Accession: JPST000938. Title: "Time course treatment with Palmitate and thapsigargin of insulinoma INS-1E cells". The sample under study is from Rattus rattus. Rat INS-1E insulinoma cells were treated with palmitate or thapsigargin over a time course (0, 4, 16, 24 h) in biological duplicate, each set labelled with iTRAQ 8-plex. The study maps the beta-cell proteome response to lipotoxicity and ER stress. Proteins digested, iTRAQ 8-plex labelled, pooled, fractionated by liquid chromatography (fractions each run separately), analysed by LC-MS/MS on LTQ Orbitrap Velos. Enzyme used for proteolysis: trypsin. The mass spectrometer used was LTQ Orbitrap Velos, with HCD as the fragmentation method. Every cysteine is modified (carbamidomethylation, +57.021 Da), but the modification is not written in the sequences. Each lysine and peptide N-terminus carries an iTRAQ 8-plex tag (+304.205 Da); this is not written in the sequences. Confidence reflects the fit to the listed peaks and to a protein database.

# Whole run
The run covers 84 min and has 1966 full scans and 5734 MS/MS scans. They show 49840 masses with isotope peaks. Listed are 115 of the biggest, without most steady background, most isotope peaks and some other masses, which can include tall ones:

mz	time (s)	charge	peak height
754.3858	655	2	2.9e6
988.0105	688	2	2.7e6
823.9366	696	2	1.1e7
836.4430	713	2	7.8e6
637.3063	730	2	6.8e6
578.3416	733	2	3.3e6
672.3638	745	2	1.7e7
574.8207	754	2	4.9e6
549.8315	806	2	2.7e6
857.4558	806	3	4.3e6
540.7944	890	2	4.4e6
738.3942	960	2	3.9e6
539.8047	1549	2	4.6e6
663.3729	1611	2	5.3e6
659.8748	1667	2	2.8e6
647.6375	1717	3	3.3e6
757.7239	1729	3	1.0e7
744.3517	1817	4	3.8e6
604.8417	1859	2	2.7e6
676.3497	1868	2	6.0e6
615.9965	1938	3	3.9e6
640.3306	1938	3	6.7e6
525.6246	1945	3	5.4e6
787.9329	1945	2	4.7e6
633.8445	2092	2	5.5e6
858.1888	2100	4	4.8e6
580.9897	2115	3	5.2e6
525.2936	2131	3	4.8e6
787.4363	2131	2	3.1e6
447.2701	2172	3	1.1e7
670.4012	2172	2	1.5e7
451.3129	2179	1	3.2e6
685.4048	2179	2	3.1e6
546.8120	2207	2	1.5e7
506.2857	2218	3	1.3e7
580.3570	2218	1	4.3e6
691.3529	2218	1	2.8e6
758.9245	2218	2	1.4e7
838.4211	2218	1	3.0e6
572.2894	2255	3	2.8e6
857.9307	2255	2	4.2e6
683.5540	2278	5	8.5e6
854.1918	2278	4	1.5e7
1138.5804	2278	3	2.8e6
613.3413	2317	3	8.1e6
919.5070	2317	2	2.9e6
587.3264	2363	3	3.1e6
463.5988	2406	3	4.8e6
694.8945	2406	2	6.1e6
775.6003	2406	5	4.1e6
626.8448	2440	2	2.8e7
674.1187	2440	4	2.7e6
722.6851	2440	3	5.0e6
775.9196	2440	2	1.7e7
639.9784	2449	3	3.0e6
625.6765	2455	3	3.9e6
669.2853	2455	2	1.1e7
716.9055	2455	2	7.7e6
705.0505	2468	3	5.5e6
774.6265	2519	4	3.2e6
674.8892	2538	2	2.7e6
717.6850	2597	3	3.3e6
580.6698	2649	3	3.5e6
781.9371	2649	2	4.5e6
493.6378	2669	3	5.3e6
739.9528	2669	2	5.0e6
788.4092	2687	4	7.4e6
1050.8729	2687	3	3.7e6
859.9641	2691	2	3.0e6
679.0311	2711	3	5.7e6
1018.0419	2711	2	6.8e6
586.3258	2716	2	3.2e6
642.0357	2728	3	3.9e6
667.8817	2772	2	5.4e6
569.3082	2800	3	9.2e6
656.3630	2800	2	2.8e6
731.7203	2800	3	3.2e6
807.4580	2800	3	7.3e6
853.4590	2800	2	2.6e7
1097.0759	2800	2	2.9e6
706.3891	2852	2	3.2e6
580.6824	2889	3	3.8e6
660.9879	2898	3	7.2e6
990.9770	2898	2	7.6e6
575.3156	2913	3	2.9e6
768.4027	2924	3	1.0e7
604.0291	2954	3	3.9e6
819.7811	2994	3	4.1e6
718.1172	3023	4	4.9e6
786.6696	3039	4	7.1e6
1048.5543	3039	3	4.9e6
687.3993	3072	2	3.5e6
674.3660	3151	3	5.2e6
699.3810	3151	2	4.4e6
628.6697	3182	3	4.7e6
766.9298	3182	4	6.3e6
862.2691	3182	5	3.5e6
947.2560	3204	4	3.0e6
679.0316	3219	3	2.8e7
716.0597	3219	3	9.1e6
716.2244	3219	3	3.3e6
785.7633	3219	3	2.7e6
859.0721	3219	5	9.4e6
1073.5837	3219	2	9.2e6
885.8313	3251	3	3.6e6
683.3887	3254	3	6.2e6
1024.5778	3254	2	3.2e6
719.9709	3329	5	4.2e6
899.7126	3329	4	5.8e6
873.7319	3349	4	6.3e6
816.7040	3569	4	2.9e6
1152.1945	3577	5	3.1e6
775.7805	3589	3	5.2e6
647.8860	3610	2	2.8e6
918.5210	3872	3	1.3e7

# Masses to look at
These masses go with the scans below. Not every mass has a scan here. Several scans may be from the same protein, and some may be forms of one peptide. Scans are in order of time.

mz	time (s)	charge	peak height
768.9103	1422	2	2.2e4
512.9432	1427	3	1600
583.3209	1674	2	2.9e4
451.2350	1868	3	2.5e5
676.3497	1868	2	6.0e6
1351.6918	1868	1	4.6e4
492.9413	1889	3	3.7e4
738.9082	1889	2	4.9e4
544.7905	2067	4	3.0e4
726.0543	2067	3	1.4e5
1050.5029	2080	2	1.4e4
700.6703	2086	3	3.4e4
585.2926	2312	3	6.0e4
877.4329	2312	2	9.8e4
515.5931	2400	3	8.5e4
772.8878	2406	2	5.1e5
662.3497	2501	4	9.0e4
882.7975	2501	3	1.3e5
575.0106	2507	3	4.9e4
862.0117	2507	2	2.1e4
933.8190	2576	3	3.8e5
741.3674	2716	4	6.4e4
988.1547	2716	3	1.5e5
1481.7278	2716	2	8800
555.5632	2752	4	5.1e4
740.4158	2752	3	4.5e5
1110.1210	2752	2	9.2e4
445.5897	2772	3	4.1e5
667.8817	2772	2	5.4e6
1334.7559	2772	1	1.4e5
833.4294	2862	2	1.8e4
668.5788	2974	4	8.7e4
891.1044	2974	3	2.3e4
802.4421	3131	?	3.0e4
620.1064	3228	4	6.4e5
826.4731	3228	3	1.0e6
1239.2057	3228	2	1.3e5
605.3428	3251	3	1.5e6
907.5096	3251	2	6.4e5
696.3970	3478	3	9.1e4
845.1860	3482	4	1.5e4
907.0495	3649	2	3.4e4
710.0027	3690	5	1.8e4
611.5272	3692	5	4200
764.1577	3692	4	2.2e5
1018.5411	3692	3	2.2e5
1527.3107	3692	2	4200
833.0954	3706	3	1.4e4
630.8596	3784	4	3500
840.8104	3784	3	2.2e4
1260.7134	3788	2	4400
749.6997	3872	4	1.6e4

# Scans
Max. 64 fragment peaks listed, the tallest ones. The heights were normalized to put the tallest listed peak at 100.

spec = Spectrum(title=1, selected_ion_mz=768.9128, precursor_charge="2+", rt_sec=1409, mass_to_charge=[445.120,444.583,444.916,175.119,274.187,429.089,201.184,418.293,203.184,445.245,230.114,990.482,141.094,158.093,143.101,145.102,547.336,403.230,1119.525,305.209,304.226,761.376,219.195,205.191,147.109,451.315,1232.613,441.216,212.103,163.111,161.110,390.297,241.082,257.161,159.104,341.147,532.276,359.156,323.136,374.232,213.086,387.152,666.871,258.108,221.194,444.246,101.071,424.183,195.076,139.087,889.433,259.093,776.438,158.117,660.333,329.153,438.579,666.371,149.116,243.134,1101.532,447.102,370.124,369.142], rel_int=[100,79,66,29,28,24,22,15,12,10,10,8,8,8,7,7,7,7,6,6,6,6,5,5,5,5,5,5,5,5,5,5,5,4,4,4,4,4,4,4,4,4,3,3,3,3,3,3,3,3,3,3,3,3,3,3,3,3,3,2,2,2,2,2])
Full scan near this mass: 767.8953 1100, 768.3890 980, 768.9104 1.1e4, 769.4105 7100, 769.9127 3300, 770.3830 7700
Candidate peptides:
* IETQTQEEVR	99%
Protein: Secretogranin-2 (Scg2, P10362, Rattus norvegicus)
What each peak is:
ion	m/z
y1	175.119
y2	274.187
y3	403.230
y4	532.276
y5	660.333
y6	761.376
y7	889.433
y8	990.482
y9	1119.525
b1	418.293
b2	547.336
b4	776.438
y1-NH3	158.093
y2-NH3	257.161
y9-H2O	1101.532
a1	390.297
internal ETQ-H2O	341.147
internal ETQ	359.156
internal QEE-H2O	369.142
internal QEE	387.152
imm(Q)	101.071
cleaved tag	305.209

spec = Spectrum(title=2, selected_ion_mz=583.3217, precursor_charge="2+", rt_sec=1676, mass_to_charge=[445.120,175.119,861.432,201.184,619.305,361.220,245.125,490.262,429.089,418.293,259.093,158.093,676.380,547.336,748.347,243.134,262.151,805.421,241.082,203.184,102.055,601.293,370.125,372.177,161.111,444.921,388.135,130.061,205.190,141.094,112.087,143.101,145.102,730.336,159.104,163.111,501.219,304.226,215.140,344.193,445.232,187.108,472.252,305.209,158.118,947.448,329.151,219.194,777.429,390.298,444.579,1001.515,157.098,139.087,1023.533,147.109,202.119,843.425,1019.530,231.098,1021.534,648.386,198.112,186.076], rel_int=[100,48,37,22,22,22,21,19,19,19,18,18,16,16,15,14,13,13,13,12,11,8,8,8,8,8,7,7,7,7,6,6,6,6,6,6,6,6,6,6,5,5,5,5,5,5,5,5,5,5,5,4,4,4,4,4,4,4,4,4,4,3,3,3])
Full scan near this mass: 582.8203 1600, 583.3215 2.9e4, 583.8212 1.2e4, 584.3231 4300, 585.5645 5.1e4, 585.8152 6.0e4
Candidate peptides:
* LEEEVSR	50%
* IEEEVSR	50%
Protein: NADH dehydrogenase [ubiquinone] 1 alpha subcomplex assembly factor 4 (Ndufaf4, Q9NQR8, Rattus norvegicus)
What each peak is (first sequence):
ion	m/z
y1	175.119
y2	262.151
y3	361.220
y4	490.262
y5	619.305
y6	748.347
b1	418.293
b2	547.336
b3	676.380
b4	805.421
y1-NH3	158.093
y2-NH3	245.125
y3-NH3	344.193
y4-H2O	472.252
y5-H2O	601.293
y6-H2O	730.336
a1	390.298
a3	648.386
a4	777.429
internal EEE-H2O	370.125
internal EEE	388.135
imm(E)	102.055
imm(R-NH3)	112.087
cleaved tag	305.209

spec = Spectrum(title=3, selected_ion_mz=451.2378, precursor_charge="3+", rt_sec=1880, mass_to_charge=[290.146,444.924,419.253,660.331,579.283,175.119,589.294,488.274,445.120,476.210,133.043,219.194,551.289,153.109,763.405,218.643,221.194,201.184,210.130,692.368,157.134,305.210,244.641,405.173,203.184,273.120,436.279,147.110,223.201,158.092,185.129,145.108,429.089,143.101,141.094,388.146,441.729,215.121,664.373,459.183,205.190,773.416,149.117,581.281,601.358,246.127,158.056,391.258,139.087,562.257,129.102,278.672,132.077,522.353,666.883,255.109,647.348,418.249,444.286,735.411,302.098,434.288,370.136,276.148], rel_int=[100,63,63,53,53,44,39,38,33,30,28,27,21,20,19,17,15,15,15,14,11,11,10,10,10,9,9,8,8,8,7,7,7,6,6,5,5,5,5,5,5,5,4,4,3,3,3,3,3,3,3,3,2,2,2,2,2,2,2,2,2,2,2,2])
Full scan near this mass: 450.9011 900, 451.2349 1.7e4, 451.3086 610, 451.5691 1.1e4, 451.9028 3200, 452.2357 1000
Candidate peptides:
* NCLALADDR	99%
Protein: Core histone macro-H2A.1 (Macroh2a1, Q02874, Rattus norvegicus)
What each peak is:
ion	m/z
y1	175.119
y2	290.146
y3	405.173
y4	476.210
y5	589.294
y6	660.331
y7	773.416
b1	419.253
b2	579.283
b3	692.368
b4	763.405
y1-NH3	158.092
y2-NH3	273.120
y3-NH3	388.146
y4-NH3	459.183
b2-NH3	562.257
a1	391.258
a2	551.289
a3	664.373
a4	735.411
internal LA-CO	157.134
internal LA	185.129
internal ADD	302.098
imm(C(cam))	133.043
cleaved tag	305.210

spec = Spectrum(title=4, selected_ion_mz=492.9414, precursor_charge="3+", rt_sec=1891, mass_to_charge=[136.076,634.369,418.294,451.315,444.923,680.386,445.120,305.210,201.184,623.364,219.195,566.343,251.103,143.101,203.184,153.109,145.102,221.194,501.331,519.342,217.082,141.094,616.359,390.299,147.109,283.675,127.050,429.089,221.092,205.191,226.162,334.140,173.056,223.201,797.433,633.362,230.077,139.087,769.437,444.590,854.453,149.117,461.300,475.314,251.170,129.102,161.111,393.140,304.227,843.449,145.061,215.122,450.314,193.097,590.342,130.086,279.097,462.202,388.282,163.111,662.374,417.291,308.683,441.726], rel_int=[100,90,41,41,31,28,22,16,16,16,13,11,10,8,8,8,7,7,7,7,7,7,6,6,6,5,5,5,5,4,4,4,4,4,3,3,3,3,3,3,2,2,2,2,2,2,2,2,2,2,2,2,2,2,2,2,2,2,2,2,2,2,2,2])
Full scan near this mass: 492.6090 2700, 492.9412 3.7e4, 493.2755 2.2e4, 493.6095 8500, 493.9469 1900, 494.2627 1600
Candidate peptides:
* ITDYGGDK	99%
Protein: U5 small nuclear ribonucleoprotein 200 kDa helicase (Snrnp200, F1LNJ2, Rattus norvegicus)
What each peak is:
ion	m/z
y1	451.315
y1(2+)	226.162
y2	566.343
y2(2+)	283.675
y3	623.364
y4	680.386
y5	843.449
b1	418.294
b2	519.342
b3	634.369
b4	797.433
b5	854.453
y4-H2O	662.374
b2-H2O	501.331
b3-H2O	616.359
a1	390.299
a4	769.437
internal GD-CO	145.061
internal GD	173.056
internal YG-CO	193.097
internal TD	217.082
internal YG	221.092
internal GGD	230.077
internal DY-CO	251.103
internal DY	279.097
internal DYGG	393.140
imm(Y)	136.076
cleaved tag	305.210

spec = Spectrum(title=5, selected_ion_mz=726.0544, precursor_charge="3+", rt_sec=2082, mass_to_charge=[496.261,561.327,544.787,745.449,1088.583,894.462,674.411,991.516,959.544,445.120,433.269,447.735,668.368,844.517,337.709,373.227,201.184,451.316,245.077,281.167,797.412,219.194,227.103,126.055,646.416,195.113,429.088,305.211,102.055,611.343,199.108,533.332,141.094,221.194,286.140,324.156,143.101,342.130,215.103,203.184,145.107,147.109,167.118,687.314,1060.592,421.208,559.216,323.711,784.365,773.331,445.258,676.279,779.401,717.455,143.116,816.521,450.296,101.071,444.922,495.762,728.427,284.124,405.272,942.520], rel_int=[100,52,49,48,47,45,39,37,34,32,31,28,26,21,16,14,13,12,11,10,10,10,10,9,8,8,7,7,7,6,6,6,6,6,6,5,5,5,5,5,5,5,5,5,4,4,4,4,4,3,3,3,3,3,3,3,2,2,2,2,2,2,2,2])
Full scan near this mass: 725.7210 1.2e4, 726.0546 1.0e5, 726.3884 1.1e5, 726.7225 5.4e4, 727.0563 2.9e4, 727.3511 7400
Candidate peptides:
* QQIAVDEPPPEGCK	99%
Protein: UDP-glucose:glycoprotein glucosyltransferase 1 (Uggt1, Q9JLA3, Rattus norvegicus)
What each peak is:
ion	m/z
y1	451.316
y2	611.343
y3	668.368
y4	797.412
y5	894.462
y5(2+)	447.735
y6	991.516
y6(2+)	496.261
y7(2+)	544.787
b1	433.269
b2	561.327
b3	674.411
b4	745.449
b5	844.517
b6	959.544
b7	1088.583
y4-H2O	779.401
b4-NH3	728.427
b6-NH3	942.520
a1	405.272
a2	533.332
a3	646.416
a4	717.455
a5	816.521
a7	1060.592
internal PP-CO	167.118
internal PP	195.113
internal EP-CO	199.108
internal VD	215.103
internal EP	227.103
internal DE	245.077
internal PEG	284.124
internal AVD	286.140
internal EPP	324.156
internal DEP	342.130
internal EPPP	421.208
imm(Q)	101.071
imm(E)	102.055
cleaved tag	305.211

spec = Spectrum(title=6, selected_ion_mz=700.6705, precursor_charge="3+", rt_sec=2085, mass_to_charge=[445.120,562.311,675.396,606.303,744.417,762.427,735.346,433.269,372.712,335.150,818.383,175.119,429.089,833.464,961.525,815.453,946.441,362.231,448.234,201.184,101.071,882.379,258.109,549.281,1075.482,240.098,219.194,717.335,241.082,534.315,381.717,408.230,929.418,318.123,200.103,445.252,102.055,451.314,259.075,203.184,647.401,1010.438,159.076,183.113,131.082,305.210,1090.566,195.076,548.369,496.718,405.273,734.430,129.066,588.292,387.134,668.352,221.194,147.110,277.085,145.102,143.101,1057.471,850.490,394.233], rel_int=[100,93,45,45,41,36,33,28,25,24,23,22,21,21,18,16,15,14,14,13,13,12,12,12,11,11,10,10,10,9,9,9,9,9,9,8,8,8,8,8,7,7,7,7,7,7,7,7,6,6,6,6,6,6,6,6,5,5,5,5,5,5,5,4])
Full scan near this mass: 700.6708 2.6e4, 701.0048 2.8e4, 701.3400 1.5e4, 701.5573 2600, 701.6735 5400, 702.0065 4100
Candidate peptides:
* GAELSAQEQM[Oxidation]EGTLCR	99%
Protein: Spectrin beta chain, non-erythrocytic 2 (Sptbn2, Q9QWN8, Rattus norvegicus)
What each peak is:
ion	m/z
y1	175.119
y2	335.150
y3	448.234
y4	549.281
y5	606.303
y6	735.346
y7	882.379
y8	1010.438
b1	362.231
b2	433.269
b3	562.311
b4	675.396
b5	762.427
b6	833.464
b7	961.525
b8	1090.566
y2-NH3	318.123
y5-H2O	588.292
y6-H2O	717.335
y7-CH4SO	818.383
y8-CH4SO	946.441
y8-H2O(2+)	496.718
y9-CH4SO	1075.482
b5-H2O	744.417
b6-H2O	815.453
a2	405.273
a3	534.315
a4	647.401
a5	734.430
internal SA-CO	131.082
internal SA	159.076
internal AQ	200.103
internal QE-H2O	240.098
internal QE	258.109
internal M[Oxidation]E-H2O	259.075
internal M[Oxidation]E	277.085
imm(Q)	101.071
imm(E)	102.055
cleaved tag	305.210

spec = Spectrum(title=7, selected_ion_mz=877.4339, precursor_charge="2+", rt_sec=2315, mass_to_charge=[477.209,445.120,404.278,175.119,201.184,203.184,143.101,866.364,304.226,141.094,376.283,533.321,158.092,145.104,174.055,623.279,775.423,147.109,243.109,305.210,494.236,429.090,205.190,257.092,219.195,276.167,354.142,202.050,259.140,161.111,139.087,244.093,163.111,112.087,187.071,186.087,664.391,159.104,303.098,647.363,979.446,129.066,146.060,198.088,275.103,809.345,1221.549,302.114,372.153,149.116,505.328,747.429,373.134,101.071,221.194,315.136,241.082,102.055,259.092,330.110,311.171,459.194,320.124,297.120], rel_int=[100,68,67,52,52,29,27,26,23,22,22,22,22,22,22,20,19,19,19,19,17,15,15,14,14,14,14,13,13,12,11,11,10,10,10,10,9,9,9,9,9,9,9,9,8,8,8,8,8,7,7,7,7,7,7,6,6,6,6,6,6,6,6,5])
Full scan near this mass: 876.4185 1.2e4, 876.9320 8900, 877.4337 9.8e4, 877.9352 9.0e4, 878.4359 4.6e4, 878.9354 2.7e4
Candidate peptides:
* VEGGQLGGEEW[Dioxidation]TR	90%
Protein: SHC-transforming protein 1 (Shc1, Q5M824, Rattus norvegicus)
What each peak is:
ion	m/z
y1	175.119
y2	276.167
y3	494.236
y4	623.279
y6	809.345
y7	866.364
y8	979.446
y11	1221.549
b1	404.278
b2	533.321
b4	647.363
b5	775.423
y1-NH3	158.092
y2-NH3	259.140
y3-NH3	477.209
a1	376.283
a2	505.328
a5	747.429
internal GQ	186.087
internal EG	187.071
internal EE-H2O	241.082
internal GGQ	243.109
internal EGG	244.093
internal EE	259.092
internal W[Dioxidation]T-H2O	302.114
internal W[Dioxidation]T	320.124
internal EGGQ	372.153
internal GGEE	373.134
imm(Q)	101.071
imm(E)	102.055
imm(R-NH3)	112.087
cleaved tag	305.210

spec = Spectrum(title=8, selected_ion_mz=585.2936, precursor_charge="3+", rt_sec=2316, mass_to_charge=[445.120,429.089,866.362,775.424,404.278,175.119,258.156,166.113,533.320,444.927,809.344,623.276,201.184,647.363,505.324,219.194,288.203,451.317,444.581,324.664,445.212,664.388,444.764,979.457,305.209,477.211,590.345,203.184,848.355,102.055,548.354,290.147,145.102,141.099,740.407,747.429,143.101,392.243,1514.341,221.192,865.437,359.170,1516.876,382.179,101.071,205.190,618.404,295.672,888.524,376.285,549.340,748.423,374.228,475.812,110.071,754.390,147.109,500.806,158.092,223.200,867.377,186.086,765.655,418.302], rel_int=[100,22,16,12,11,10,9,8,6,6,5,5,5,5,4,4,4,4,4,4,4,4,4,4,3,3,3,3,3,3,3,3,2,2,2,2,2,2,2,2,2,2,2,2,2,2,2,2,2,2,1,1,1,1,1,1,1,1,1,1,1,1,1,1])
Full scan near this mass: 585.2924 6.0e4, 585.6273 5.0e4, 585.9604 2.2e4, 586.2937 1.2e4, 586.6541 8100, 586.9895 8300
The same neutral mass as scan 7, in a different charge state and at about the same time. The peaks in common include that scan's b2, b4, b5, y1, y4, y6, y7 and y8.
Candidate peptides:
* VEGGQLGGEEW[Dioxidation]TR	85%
Protein: SHC-transforming protein 1 (Shc1, Q5M824, Rattus norvegicus)
What each peak is:
ion	m/z
y1	175.119
y4	623.276
y6	809.344
y7	866.362
y8	979.457
b1	404.278
b2	533.320
b3	590.345
b4	647.363
b5	775.424
b6	888.524
y1-NH3	158.092
y2-H2O	258.156
y3-NH3	477.211
y7-H2O	848.355
a1	376.285
a2	505.324
a5	747.429
imm(Q)	101.071
imm(E)	102.055
cleaved tag	305.209
a5+i	748.423
y7+i	867.377

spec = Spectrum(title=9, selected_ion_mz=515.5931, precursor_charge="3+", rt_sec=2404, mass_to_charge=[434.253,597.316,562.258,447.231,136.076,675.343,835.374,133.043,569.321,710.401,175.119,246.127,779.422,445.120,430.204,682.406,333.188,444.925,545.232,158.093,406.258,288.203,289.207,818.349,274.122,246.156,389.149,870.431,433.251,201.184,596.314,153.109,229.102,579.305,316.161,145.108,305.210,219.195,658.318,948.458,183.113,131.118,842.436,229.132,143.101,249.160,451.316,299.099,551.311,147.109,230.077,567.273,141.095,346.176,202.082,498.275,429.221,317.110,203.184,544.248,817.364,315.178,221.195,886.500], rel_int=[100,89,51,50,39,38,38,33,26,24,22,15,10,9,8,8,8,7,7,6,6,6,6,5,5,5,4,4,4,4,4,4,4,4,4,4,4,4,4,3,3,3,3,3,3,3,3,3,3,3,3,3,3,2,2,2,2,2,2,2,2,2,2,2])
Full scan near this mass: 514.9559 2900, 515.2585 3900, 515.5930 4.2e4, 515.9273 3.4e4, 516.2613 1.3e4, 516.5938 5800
Candidate peptides:
* EYLCLDNSAR	99%
Protein: hyaluronoglucosaminidase (Cemip2, A0A0G2JZA7, Rattus norvegicus)
What each peak is:
ion	m/z
y1	175.119
y2	246.156
y3	333.188
y4	447.231
y5	562.258
y6	675.343
y7	835.374
y8	948.458
b1	434.253
b2	597.316
b3	710.401
b4	870.431
y1-NH3	158.093
y2-NH3	229.132
y3-H2O	315.178
y3-NH3	316.161
y4-H2O	429.221
y4-NH3	430.204
y5-H2O	544.248
y5-NH3	545.232
y6-NH3	658.318
y7-H2O	817.364
y7-NH3	818.349
b2-H2O	579.305
a1	406.258
a2	569.321
a3	682.406
a4	842.436
internal NS	202.082
internal DN	230.077
internal LC-CO	246.127
internal LC	274.122
internal DNS-H2O	299.099
internal DNS	317.110
internal CLD	389.149
imm(C(cam))	133.043
imm(Y)	136.076
cleaved tag	305.210

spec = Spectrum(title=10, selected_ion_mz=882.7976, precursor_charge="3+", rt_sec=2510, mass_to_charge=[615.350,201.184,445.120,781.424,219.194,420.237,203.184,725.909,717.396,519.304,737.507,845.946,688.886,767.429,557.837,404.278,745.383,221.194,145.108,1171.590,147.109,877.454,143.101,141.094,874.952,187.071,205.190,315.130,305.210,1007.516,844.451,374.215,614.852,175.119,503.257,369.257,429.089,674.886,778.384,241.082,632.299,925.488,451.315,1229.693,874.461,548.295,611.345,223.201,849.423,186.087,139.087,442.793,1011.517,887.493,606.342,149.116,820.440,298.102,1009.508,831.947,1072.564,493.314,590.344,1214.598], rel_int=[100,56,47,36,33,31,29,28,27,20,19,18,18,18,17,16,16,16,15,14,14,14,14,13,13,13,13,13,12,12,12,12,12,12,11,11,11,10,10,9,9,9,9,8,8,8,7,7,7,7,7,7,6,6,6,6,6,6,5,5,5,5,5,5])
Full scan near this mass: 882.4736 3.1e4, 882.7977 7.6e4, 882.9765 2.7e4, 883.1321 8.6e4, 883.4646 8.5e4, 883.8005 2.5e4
Candidate peptides:
* DQTEATQEKYVLEEAQR	99%
Protein: Oxysterol-binding protein (Osbpl8, A0A0G2JXN8, Rattus norvegicus)
What each peak is:
ion	m/z
y1	175.119
y3	374.215
y4	503.257
y5	632.299
y6	745.383
y7	844.451
y8	1007.516
b1	420.237
b2	548.295
b4	778.384
b5	849.423
b9(2+)	820.440
b13(2+)	1072.564
cleaved tag	305.210

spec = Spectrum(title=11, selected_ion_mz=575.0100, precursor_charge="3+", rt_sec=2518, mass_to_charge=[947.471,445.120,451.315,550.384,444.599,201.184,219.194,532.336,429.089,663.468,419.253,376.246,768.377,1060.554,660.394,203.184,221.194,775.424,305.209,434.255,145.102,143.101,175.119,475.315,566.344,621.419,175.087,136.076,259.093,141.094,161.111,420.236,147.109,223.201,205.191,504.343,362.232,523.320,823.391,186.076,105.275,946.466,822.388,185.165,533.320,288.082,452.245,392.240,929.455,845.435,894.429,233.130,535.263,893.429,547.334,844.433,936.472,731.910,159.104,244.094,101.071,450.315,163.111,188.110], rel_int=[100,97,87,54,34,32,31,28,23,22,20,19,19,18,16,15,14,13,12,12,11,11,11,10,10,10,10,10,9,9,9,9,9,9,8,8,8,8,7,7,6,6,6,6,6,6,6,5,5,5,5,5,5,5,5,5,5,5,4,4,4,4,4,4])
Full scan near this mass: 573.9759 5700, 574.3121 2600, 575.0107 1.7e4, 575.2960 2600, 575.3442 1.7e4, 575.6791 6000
Candidate peptides:
* GGIQDGDIIVK	99%
Protein: Serine protease HTRA3 (Htra3, D3ZA76, Rattus norvegicus)
What each peak is:
ion	m/z
y1	451.315
y2	550.384
y3	663.468
b1	362.232
b2	419.253
b3	532.336
b4	660.394
b5	775.424
b7	947.471
b8	1060.554
b7-H2O	929.455
a3	504.343
internal QD	244.094
internal DGD	288.082
imm(Q)	101.071
cleaved tag	305.209

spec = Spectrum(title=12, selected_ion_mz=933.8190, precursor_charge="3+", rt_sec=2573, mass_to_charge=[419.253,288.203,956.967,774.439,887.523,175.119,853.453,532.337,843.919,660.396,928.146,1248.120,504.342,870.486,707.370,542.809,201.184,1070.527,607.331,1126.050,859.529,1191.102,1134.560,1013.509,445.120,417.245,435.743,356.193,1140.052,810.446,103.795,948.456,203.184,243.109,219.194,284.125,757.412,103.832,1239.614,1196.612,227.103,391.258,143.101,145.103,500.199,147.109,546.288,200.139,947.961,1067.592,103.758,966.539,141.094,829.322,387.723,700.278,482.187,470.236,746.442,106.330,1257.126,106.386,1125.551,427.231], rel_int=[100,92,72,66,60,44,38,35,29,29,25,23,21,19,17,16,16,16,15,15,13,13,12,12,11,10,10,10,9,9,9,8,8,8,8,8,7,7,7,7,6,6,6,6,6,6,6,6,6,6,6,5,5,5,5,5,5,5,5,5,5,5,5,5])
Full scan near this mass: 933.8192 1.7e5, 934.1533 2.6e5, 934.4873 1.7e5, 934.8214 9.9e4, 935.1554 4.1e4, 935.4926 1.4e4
Candidate peptides:
* NIQNIPEGSEAEETIPAREEIR	99%
Protein: Nesprin-2 (Syne2, A0A8I5ZNW6, Rattus norvegicus)
What each peak is:
ion	m/z
y1	175.119
y2	288.203
y3	417.245
y4	546.288
y7	870.486
y7(2+)	435.743
y9(2+)	542.809
y10(2+)	607.331
y12(2+)	707.370
y15(2+)	843.919
y17(2+)	956.967
y18(2+)	1013.509
y19(2+)	1070.527
y20(2+)	1134.560
y21(2+)	1191.102
b1	419.253
b2	532.337
b3	660.396
b4	774.439
b5	887.523
y7-NH3	853.453
y7-NH3(2+)	427.231
y9-NH3	1067.592
y17-H2O(2+)	947.961
y17-NH3(2+)	948.456
y20-H2O(2+)	1125.551
y20-NH3(2+)	1126.050
b4-NH3	757.412
b20-NH3(2+)	1248.120
a1	391.258
a2	504.342
a4	746.442
a5	859.529
precursor-NH3(3+)	928.146
internal PE	227.103
internal QN	243.109
internal PEG	284.125
internal IQN	356.193
internal PEGSE	500.199

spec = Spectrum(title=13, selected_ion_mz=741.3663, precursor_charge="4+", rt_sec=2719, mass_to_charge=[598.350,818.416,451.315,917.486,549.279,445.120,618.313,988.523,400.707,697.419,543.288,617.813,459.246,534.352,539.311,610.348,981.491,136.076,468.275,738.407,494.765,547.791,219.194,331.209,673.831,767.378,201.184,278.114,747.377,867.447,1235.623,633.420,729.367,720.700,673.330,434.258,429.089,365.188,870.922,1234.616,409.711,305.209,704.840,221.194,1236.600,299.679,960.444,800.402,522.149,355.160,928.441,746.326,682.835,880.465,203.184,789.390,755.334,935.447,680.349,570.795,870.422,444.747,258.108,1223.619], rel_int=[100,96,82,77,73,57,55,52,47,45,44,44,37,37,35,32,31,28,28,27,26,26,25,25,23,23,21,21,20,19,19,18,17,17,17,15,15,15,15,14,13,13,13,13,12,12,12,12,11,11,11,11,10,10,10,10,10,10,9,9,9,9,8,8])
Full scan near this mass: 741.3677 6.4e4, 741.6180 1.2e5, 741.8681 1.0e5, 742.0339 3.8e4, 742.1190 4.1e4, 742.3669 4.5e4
Candidate peptides:
* YAAQENLEYNVEPQEISHPDVGR	99%
Protein: F-box only protein 21 (Predicted) (Fbxo21, A6J1M6, Rattus norvegicus)
What each peak is:
ion	m/z
y3	331.209
y5	543.288
y6	680.349
y7	767.378
y8	880.465
y11	1234.616
y11(2+)	617.813
y15(2+)	870.422
b1	468.275
b2	539.311
b3	610.348
b4	738.407
b5	867.447
b6	981.491
b8	1223.619
y12-H2O(2+)	673.330
internal EPQ	355.160
imm(Y)	136.076
cleaved tag	305.209
y11(2+)+i	618.313
y12-H2O(2+)+i	673.831
y15(2+)+i	870.922
y11+i	1235.623

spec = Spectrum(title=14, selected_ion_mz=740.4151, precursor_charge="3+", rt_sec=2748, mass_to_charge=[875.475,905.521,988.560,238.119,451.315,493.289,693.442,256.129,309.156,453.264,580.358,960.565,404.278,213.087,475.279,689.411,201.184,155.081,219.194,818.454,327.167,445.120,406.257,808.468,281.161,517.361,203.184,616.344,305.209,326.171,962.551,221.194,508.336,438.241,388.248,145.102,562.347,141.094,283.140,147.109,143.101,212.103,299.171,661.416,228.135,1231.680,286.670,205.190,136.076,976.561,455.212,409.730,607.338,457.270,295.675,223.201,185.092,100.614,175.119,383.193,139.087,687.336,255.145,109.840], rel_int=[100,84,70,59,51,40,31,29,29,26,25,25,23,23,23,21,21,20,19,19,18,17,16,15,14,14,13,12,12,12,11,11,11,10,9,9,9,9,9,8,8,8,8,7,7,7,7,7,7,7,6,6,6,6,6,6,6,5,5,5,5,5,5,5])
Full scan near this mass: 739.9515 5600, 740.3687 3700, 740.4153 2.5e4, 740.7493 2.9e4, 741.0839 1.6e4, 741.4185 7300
Candidate peptides:
* TSPVEGLPGTAPDLEK	99%
Protein: Plasma membrane calcium-transporting ATPase 2 (Atp2b2, P11506, Rattus norvegicus)
What each peak is:
ion	m/z
y1	451.315
y2	580.358
y3	693.442
y4	808.468
y5	905.521
y5(2+)	453.264
y6	976.561
y9	1231.680
y9(2+)	616.344
b1	406.257
b2	493.289
b4	689.411
b5	818.454
b6	875.475
b7	988.560
y9-H2O(2+)	607.338
b2-H2O	475.279
a3	562.347
a4	661.416
a7	960.565
internal PG	155.081
internal SP	185.092
internal PD	213.087
internal PGT-H2O	238.119
internal PGT	256.129
internal PVE	326.171
internal PGTA	327.167
internal PVEG	383.193
internal PDLE	455.212
cleaved tag	305.209

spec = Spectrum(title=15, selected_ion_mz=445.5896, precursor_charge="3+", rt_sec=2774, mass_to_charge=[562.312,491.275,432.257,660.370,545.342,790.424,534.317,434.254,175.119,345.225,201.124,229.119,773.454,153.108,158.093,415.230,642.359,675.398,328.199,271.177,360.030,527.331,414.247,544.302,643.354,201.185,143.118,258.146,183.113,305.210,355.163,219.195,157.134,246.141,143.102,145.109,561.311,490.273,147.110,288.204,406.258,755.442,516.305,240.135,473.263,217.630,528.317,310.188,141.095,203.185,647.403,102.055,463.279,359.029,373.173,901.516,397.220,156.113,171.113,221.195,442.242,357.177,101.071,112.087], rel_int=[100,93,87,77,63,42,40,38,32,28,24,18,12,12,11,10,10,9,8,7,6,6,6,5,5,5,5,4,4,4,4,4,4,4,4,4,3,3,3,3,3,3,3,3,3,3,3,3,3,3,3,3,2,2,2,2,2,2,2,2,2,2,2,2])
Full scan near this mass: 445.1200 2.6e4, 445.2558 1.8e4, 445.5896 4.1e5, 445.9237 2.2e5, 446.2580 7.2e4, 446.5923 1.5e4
Candidate peptides:
* EGALDLSGLR	99%
Protein: Phosphoenolpyruvate carboxykinase [GTP], mitochondrial (Pck2, F1LQJ7, Rattus norvegicus)
What each peak is:
ion	m/z
y1	175.119
y2	288.204
y3	345.225
y4	432.257
y5	545.342
y6	660.370
y7	773.454
y9	901.516
b1	434.254
b2	491.275
b3	562.312
b4	675.398
b5	790.424
y1-NH3	158.093
y2-NH3	271.177
y3-NH3	328.199
y4-H2O	414.247
y4-NH3	415.230
y5-H2O	527.331
y5-NH3	528.317
y6-H2O	642.359
y7-H2O	755.442
b2-H2O	473.263
b3-H2O	544.302
a1	406.258
a2	463.279
a3	534.317
a4	647.403
internal GL-CO	143.118
internal GL	171.113
internal LS-H2O	183.113
internal LS	201.124
internal LD	229.119
internal LSG-H2O	240.135
internal LSG	258.146
internal GALD	357.177
internal DLSG	373.173
imm(E)	102.055
imm(R-NH3)	112.087
cleaved tag	305.210
y6-H2O+i	643.354

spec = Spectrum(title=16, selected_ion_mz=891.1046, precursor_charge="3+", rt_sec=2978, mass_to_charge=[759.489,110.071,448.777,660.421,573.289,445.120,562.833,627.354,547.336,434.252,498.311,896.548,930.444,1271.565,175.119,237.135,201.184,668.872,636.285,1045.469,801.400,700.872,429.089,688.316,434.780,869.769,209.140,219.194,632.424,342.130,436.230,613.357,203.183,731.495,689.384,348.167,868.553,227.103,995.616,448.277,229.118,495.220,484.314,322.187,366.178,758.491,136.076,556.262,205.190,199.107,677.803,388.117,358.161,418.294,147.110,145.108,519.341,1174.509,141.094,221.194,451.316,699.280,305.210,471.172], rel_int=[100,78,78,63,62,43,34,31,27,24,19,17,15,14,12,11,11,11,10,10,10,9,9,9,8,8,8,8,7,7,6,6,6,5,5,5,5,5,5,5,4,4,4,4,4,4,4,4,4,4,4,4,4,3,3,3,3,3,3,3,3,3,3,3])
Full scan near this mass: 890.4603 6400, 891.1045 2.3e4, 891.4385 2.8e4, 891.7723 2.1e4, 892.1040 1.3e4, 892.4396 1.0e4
Candidate peptides:
* ELLVHVEEM[Oxidation]PEDELDHNFR	99%
Protein: RCG28487 (Gbp7, A6HW64, Rattus norvegicus)
What each peak is:
ion	m/z
y1	175.119
y2	322.187
y3	436.230
y4	573.289
y5	688.316
y6	801.400
y7	930.444
y8	1045.469
y9	1174.509
y10	1271.565
y10(2+)	636.285
b1	434.252
b2	547.336
b3	660.421
b4	759.489
b5	896.548
b5(2+)	448.777
b6	995.616
b6(2+)	498.311
b7(2+)	562.833
b8(2+)	627.354
b9(2+)	700.872
y4-NH3	556.262
a2	519.341
a3	632.424
a4	731.495
a5	868.553
precursor-CH4SO(3+)	869.769
internal PE-CO	199.107
internal VH-CO	209.140
internal PE	227.103
internal VE	229.118
internal VH	237.135
internal PED	342.130
internal HVE-H2O	348.167
internal VEE	358.161
internal HVE	366.178
internal PEDE	471.172
internal HVEE	495.220
internal PEDELD	699.280
imm(H)	110.071
cleaved tag	305.210

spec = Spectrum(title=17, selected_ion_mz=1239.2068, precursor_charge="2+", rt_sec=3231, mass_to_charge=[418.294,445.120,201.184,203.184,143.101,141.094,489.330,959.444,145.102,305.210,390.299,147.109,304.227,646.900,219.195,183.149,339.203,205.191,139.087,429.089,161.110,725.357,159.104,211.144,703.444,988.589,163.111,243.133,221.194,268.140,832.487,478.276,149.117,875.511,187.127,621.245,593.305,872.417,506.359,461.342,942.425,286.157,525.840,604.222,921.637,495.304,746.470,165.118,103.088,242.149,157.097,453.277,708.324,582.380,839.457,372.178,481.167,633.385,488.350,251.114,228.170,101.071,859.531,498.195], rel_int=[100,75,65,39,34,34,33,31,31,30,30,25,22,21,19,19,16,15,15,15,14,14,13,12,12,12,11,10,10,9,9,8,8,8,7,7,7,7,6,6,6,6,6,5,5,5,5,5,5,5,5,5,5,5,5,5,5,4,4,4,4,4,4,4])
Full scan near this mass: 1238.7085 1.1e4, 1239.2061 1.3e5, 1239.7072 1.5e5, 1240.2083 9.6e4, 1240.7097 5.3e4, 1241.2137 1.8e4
Candidate peptides:
* IAKELEIIPLQRDDES	90%
Protein: Inositol monophosphatase 1 (Impa1, P97697, Rattus norvegicus)
What each peak is:
ion	m/z
y5	621.245
y8	959.444
y10(2+)	593.305
b1	418.294
b2	489.330
b3	921.637
y5-NH3	604.222
a1	390.299
a2	461.342
internal PLQ	339.203
internal ELE	372.178
internal PLQR	495.304
internal AKE	633.385
internal PLQRDD	725.357
internal AKEL	746.470
imm(Q)	101.071
cleaved tag	305.210

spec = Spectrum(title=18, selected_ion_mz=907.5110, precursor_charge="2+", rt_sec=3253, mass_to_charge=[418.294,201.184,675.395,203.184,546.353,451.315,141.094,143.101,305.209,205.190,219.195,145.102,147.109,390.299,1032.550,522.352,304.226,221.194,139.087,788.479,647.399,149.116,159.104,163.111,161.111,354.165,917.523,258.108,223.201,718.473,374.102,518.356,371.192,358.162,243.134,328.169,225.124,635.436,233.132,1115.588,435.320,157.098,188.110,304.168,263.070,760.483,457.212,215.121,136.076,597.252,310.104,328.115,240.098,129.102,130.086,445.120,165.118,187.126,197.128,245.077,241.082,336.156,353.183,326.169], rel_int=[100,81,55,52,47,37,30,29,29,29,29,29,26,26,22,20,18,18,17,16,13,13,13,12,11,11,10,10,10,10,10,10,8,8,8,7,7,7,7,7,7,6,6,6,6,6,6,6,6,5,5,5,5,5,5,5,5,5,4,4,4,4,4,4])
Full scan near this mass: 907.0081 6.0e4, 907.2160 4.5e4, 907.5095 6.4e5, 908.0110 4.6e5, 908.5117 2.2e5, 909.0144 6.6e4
Candidate peptides:
* IQELEDM[Oxidation]LAK	99%
Protein: Lamin-B1 (Lmnb1, P70615, Rattus norvegicus)
What each peak is:
ion	m/z
y1	451.315
y2	522.352
y3	635.436
b1	418.294
b2	546.353
b3	675.395
b4	788.479
b5	917.523
b6	1032.550
y4-CH4SO	718.473
b7-CH4SO	1115.588
a1	390.299
a2	518.356
a3	647.399
a4	760.483
internal QEL-H2O	353.183
internal LED	358.162
internal QEL	371.192
cleaved tag	305.209

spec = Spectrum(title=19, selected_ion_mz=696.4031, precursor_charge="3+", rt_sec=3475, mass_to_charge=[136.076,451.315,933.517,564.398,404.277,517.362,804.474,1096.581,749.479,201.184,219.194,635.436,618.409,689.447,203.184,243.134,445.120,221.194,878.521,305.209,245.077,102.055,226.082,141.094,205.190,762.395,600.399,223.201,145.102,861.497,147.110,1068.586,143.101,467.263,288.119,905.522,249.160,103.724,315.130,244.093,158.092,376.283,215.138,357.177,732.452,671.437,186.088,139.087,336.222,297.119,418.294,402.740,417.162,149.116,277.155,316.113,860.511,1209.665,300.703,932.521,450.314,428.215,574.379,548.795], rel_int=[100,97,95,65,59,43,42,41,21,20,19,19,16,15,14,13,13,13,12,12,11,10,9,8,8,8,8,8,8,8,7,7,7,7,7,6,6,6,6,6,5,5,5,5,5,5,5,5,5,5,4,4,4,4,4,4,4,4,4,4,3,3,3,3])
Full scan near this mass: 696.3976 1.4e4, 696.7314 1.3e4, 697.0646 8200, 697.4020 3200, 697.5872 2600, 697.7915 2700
Candidate peptides:
* VITADEYLENALK	90%
Protein: RCG28487 (Gbp7, A6HW64, Rattus norvegicus)
What each peak is:
ion	m/z
y1	451.315
y2	564.398
y3	635.436
y4	749.479
y5	878.521
b1	404.277
b2	517.362
b3	618.409
b4	689.447
b5	804.474
b6	933.517
b7	1096.581
b8	1209.665
y4-NH3	732.452
y5-H2O	860.511
y5-NH3	861.497
b3-H2O	600.399
b4-H2O	671.437
a1	376.283
a6	905.522
a7	1068.586
internal NA-CO	158.092
internal NA	186.088
internal IT	215.138
internal EN-H2O	226.082
internal LE	243.134
internal EN	244.093
internal DE	245.077
internal YL-CO	249.160
internal YL	277.155
internal TAD	288.119
internal ENA-H2O	297.119
internal ENA	315.130
internal ADE	316.113
internal LEN	357.177
internal TADE	417.162
internal LENA	428.215
imm(E)	102.055
imm(Y)	136.076
cleaved tag	305.209

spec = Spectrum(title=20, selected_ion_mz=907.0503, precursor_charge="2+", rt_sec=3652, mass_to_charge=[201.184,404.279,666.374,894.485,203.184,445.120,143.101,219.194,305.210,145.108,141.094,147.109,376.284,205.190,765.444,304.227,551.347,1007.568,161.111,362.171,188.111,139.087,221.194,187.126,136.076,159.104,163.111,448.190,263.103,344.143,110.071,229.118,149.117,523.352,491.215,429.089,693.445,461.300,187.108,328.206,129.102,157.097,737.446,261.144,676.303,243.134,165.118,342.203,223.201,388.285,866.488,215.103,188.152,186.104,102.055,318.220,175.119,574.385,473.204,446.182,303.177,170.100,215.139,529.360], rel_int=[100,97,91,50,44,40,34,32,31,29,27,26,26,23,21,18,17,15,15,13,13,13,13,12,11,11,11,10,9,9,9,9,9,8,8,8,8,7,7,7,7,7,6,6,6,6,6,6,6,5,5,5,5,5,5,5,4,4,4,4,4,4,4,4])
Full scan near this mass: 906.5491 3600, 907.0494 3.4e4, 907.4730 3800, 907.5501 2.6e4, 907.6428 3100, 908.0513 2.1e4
Candidate peptides: unknown

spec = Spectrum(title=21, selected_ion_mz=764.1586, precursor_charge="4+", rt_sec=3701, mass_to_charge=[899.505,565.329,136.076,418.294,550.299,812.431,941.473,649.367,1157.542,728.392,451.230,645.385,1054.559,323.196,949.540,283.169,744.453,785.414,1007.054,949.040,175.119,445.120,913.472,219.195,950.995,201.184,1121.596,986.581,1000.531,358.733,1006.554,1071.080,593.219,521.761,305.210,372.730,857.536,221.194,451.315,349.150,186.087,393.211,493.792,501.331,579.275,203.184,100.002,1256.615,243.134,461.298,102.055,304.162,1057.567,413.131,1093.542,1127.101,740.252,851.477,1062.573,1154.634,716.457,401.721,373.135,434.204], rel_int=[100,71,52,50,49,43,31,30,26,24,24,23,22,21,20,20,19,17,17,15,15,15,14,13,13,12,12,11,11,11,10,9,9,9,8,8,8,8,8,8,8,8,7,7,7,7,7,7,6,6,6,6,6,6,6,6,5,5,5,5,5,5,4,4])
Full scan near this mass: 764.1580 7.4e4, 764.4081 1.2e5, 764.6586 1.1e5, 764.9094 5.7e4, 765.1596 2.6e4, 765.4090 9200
Candidate peptides:
* LM[Oxidation]YGQEDVPKDVLEYVVFER	99%
Protein: Large ribosomal subunit protein mL45 (Mrpl45, A0A8I5ZTB9, Rattus norvegicus)
What each peak is:
ion	m/z
y1	175.119
y2	304.162
y3	451.230
y4	550.299
y5	649.367
y6	812.431
y7	941.473
y8	1054.559
y12(2+)	899.505
y13(2+)	949.040
y14(2+)	1006.554
y15(2+)	1071.080
b1	418.294
b2	565.329
b3	728.392
b4	785.414
b5	913.472
b7	1157.542
b8	1256.615
b11(2+)	950.995
b12(2+)	1000.531
b14(2+)	1121.596
y3-NH3	434.204
b2-CH4SO	501.331
b7-CH4SO	1093.542
internal GQ	186.087
internal LE	243.134
internal YGQ	349.150
internal QED	373.135
internal PKD	645.385
internal DVPK	744.453
internal PKDVL	857.536
internal PKDVLE	986.581
imm(E)	102.055
imm(Y)	136.076
cleaved tag	305.210
y13(2+)+i	949.540
y14(2+)+i	1007.054

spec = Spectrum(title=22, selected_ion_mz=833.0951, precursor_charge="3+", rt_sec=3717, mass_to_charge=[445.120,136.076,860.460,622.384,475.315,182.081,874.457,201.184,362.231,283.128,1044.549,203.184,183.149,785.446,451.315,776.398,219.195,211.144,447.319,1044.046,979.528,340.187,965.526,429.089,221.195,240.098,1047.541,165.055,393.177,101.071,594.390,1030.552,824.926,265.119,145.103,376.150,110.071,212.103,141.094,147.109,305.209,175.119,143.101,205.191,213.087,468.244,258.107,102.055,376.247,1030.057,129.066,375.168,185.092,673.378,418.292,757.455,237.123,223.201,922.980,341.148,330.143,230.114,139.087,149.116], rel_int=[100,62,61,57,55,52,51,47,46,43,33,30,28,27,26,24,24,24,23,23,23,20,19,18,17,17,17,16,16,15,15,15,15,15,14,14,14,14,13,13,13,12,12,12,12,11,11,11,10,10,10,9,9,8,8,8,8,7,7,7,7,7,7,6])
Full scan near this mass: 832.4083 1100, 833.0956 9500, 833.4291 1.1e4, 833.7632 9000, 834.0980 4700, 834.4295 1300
Candidate peptides:
* GLFYFDNSFRPVPLEQTY	99%
Protein: U5 small nuclear ribonucleoprotein 200 kDa helicase (Snrnp200, F1LNJ2, Rattus norvegicus)
What each peak is:
ion	m/z
y1	182.081
y2	283.128
b1	362.231
b2	475.315
b3	622.384
b4	785.446
b6	1047.541
b10(2+)	776.398
b11(2+)	824.926
b12(2+)	874.457
b13(2+)	922.980
b14(2+)	979.528
b15(2+)	1044.046
y2-H2O	265.119
y3-H2O	393.177
a2	447.319
a3	594.390
a4	757.455
internal PL-CO	183.149
internal PL	211.144
internal QT-H2O	212.103
internal QT	230.114
internal EQ-H2O	240.098
internal EQ	258.107
internal PLE	340.187
internal PLEQ	468.244
imm(Q)	101.071
imm(E)	102.055
imm(Y)	136.076
cleaved tag	305.209
b15(2+)+i	1044.549

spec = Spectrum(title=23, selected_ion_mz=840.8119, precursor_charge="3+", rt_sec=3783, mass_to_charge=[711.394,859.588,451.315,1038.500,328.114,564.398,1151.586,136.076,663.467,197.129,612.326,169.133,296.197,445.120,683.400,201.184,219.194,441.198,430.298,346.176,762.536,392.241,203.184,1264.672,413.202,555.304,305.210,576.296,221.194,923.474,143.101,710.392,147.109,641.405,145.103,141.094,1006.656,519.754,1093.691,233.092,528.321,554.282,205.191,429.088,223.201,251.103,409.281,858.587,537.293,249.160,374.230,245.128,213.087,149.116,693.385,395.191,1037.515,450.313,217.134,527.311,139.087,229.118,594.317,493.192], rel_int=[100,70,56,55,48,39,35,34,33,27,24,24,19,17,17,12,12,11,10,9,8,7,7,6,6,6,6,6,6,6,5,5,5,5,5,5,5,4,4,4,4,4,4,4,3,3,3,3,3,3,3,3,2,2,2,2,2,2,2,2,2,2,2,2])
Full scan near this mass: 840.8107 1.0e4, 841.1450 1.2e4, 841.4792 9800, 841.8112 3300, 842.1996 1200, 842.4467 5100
Candidate peptides:
* SYGVPDDLLYSFPVVIK	99%
Protein: Malate dehydrogenase, cytoplasmic (Mdh1, O88989, Rattus norvegicus)
What each peak is:
ion	m/z
y1	451.315
y2	564.398
y3	663.467
y4	762.536
y5	859.588
y5(2+)	430.298
y6	1006.656
y7	1093.691
y16(3+)	710.392
b1	392.241
b2	555.304
b3	612.326
b4	711.394
b6	923.474
b7	1038.500
b8	1151.586
b9	1264.672
b2-H2O	537.293
b3-H2O	594.317
b4-H2O	693.385
a2	527.311
a4	683.400
internal VP-CO	169.133
internal VP	197.129
internal PD	213.087
internal FP-CO	217.134
internal DL	229.118
internal YS-H2O	233.092
internal FP	245.128
internal YS	251.103
internal PVV	296.197
internal PDD	328.114
internal PVVI	409.281
internal PDDL	441.198
internal PDDLL	554.282
imm(Y)	136.076
cleaved tag	305.210

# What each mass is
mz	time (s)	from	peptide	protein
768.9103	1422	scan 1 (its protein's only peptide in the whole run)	IETQTQEEVR	Scg2 (rests on one peptide)
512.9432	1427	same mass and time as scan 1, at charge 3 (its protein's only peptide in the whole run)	IETQTQEEVR	Scg2 (rests on one peptide)
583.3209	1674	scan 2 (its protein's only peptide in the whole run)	LEEEVSR (I or L uncertain)	Ndufaf4 (rests on one peptide)
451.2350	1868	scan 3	NCLALADDR	Macroh2a1
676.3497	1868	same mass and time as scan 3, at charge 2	NCLALADDR	Macroh2a1
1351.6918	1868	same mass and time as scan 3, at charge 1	NCLALADDR	Macroh2a1
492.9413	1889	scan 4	ITDYGGDK	Snrnp200
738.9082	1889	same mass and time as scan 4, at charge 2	ITDYGGDK	Snrnp200
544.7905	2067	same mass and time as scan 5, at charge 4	QQIAVDEPPPEGCK	Uggt1
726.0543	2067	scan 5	QQIAVDEPPPEGCK	Uggt1
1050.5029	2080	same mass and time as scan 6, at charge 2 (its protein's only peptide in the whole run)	GAELSAQEQM[Oxidation]EGTLCR	Sptbn2 (rests on one peptide)
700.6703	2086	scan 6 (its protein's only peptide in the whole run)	GAELSAQEQM[Oxidation]EGTLCR	Sptbn2 (rests on one peptide)
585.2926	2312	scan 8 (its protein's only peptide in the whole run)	VEGGQLGGEEW[Dioxidation]TR	Shc1 (rests on one peptide)
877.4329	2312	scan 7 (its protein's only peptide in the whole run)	VEGGQLGGEEW[Dioxidation]TR	Shc1 (rests on one peptide)
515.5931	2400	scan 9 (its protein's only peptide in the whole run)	EYLCLDNSAR	Cemip2 (rests on one peptide)
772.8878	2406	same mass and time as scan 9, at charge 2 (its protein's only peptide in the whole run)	EYLCLDNSAR	Cemip2 (rests on one peptide)
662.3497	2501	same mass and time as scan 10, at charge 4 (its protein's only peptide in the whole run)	DQTEATQEKYVLEEAQR	Osbpl8 (rests on one peptide)
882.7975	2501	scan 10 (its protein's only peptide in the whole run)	DQTEATQEKYVLEEAQR	Osbpl8 (rests on one peptide)
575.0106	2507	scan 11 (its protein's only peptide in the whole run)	GGIQDGDIIVK	Htra3 (rests on one peptide)
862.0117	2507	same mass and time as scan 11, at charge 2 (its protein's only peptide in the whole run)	GGIQDGDIIVK	Htra3 (rests on one peptide)
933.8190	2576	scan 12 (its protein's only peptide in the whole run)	NIQNIPEGSEAEETIPAREEIR	Syne2 (rests on one peptide)
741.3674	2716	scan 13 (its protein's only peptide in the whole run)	YAAQENLEYNVEPQEISHPDVGR	Fbxo21 (rests on one peptide)
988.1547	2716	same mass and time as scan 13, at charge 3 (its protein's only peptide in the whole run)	YAAQENLEYNVEPQEISHPDVGR	Fbxo21 (rests on one peptide)
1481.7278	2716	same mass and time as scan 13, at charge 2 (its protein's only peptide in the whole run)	YAAQENLEYNVEPQEISHPDVGR	Fbxo21 (rests on one peptide)
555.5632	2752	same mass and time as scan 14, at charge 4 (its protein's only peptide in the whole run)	TSPVEGLPGTAPDLEK	Atp2b2 (rests on one peptide)
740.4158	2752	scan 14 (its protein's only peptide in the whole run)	TSPVEGLPGTAPDLEK	Atp2b2 (rests on one peptide)
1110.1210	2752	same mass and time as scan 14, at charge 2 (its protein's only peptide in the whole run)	TSPVEGLPGTAPDLEK	Atp2b2 (rests on one peptide)
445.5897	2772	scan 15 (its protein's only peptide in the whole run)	EGALDLSGLR	Pck2 (rests on one peptide)
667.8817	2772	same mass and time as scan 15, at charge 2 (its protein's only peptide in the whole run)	EGALDLSGLR	Pck2 (rests on one peptide)
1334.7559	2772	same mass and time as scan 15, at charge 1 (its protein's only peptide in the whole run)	EGALDLSGLR	Pck2 (rests on one peptide)
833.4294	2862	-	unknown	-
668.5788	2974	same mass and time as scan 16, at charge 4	ELLVHVEEM[Oxidation]PEDELDHNFR	Gbp7
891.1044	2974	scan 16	ELLVHVEEM[Oxidation]PEDELDHNFR	Gbp7
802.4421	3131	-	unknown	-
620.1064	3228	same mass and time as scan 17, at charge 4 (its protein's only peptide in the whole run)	IAKELEIIPLQRDDES	Impa1 (rests on one peptide)
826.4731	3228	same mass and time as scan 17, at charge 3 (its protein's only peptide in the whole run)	IAKELEIIPLQRDDES	Impa1 (rests on one peptide)
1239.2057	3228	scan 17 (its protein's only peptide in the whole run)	IAKELEIIPLQRDDES	Impa1 (rests on one peptide)
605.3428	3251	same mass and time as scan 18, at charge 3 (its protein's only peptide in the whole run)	IQELEDM[Oxidation]LAK	Lmnb1 (rests on one peptide)
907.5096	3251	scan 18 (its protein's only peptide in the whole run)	IQELEDM[Oxidation]LAK	Lmnb1 (rests on one peptide)
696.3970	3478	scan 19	VITADEYLENALK	Gbp7
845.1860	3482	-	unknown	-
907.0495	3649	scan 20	unknown	-
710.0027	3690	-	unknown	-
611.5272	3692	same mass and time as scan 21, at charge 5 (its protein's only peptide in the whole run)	LM[Oxidation]YGQEDVPKDVLEYVVFER	Mrpl45 (rests on one peptide)
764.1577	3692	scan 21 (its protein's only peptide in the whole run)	LM[Oxidation]YGQEDVPKDVLEYVVFER	Mrpl45 (rests on one peptide)
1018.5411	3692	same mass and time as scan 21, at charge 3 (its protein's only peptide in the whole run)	LM[Oxidation]YGQEDVPKDVLEYVVFER	Mrpl45 (rests on one peptide)
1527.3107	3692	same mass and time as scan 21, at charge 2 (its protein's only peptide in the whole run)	LM[Oxidation]YGQEDVPKDVLEYVVFER	Mrpl45 (rests on one peptide)
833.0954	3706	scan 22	GLFYFDNSFRPVPLEQTY	Snrnp200
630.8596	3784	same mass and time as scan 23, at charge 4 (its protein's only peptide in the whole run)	SYGVPDDLLYSFPVVIK	Mdh1 (rests on one peptide)
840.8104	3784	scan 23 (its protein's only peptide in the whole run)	SYGVPDDLLYSFPVVIK	Mdh1 (rests on one peptide)
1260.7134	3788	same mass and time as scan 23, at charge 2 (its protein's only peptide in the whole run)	SYGVPDDLLYSFPVVIK	Mdh1 (rests on one peptide)
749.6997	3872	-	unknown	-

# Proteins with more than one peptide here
- Scans 4 and 22: 2 peptides of U5 small nuclear ribonucleoprotein 200 kDa helicase (Snrnp200, F1LNJ2, Rattus norvegicus). These scans cover residues 179-186 and 672-689 of its 2139 residues.
- Scans 16 and 19: 2 peptides of RCG28487 (Gbp7, A6HW64, Rattus norvegicus). These scans cover residues 193-205 and 244-262 of its 627 residues.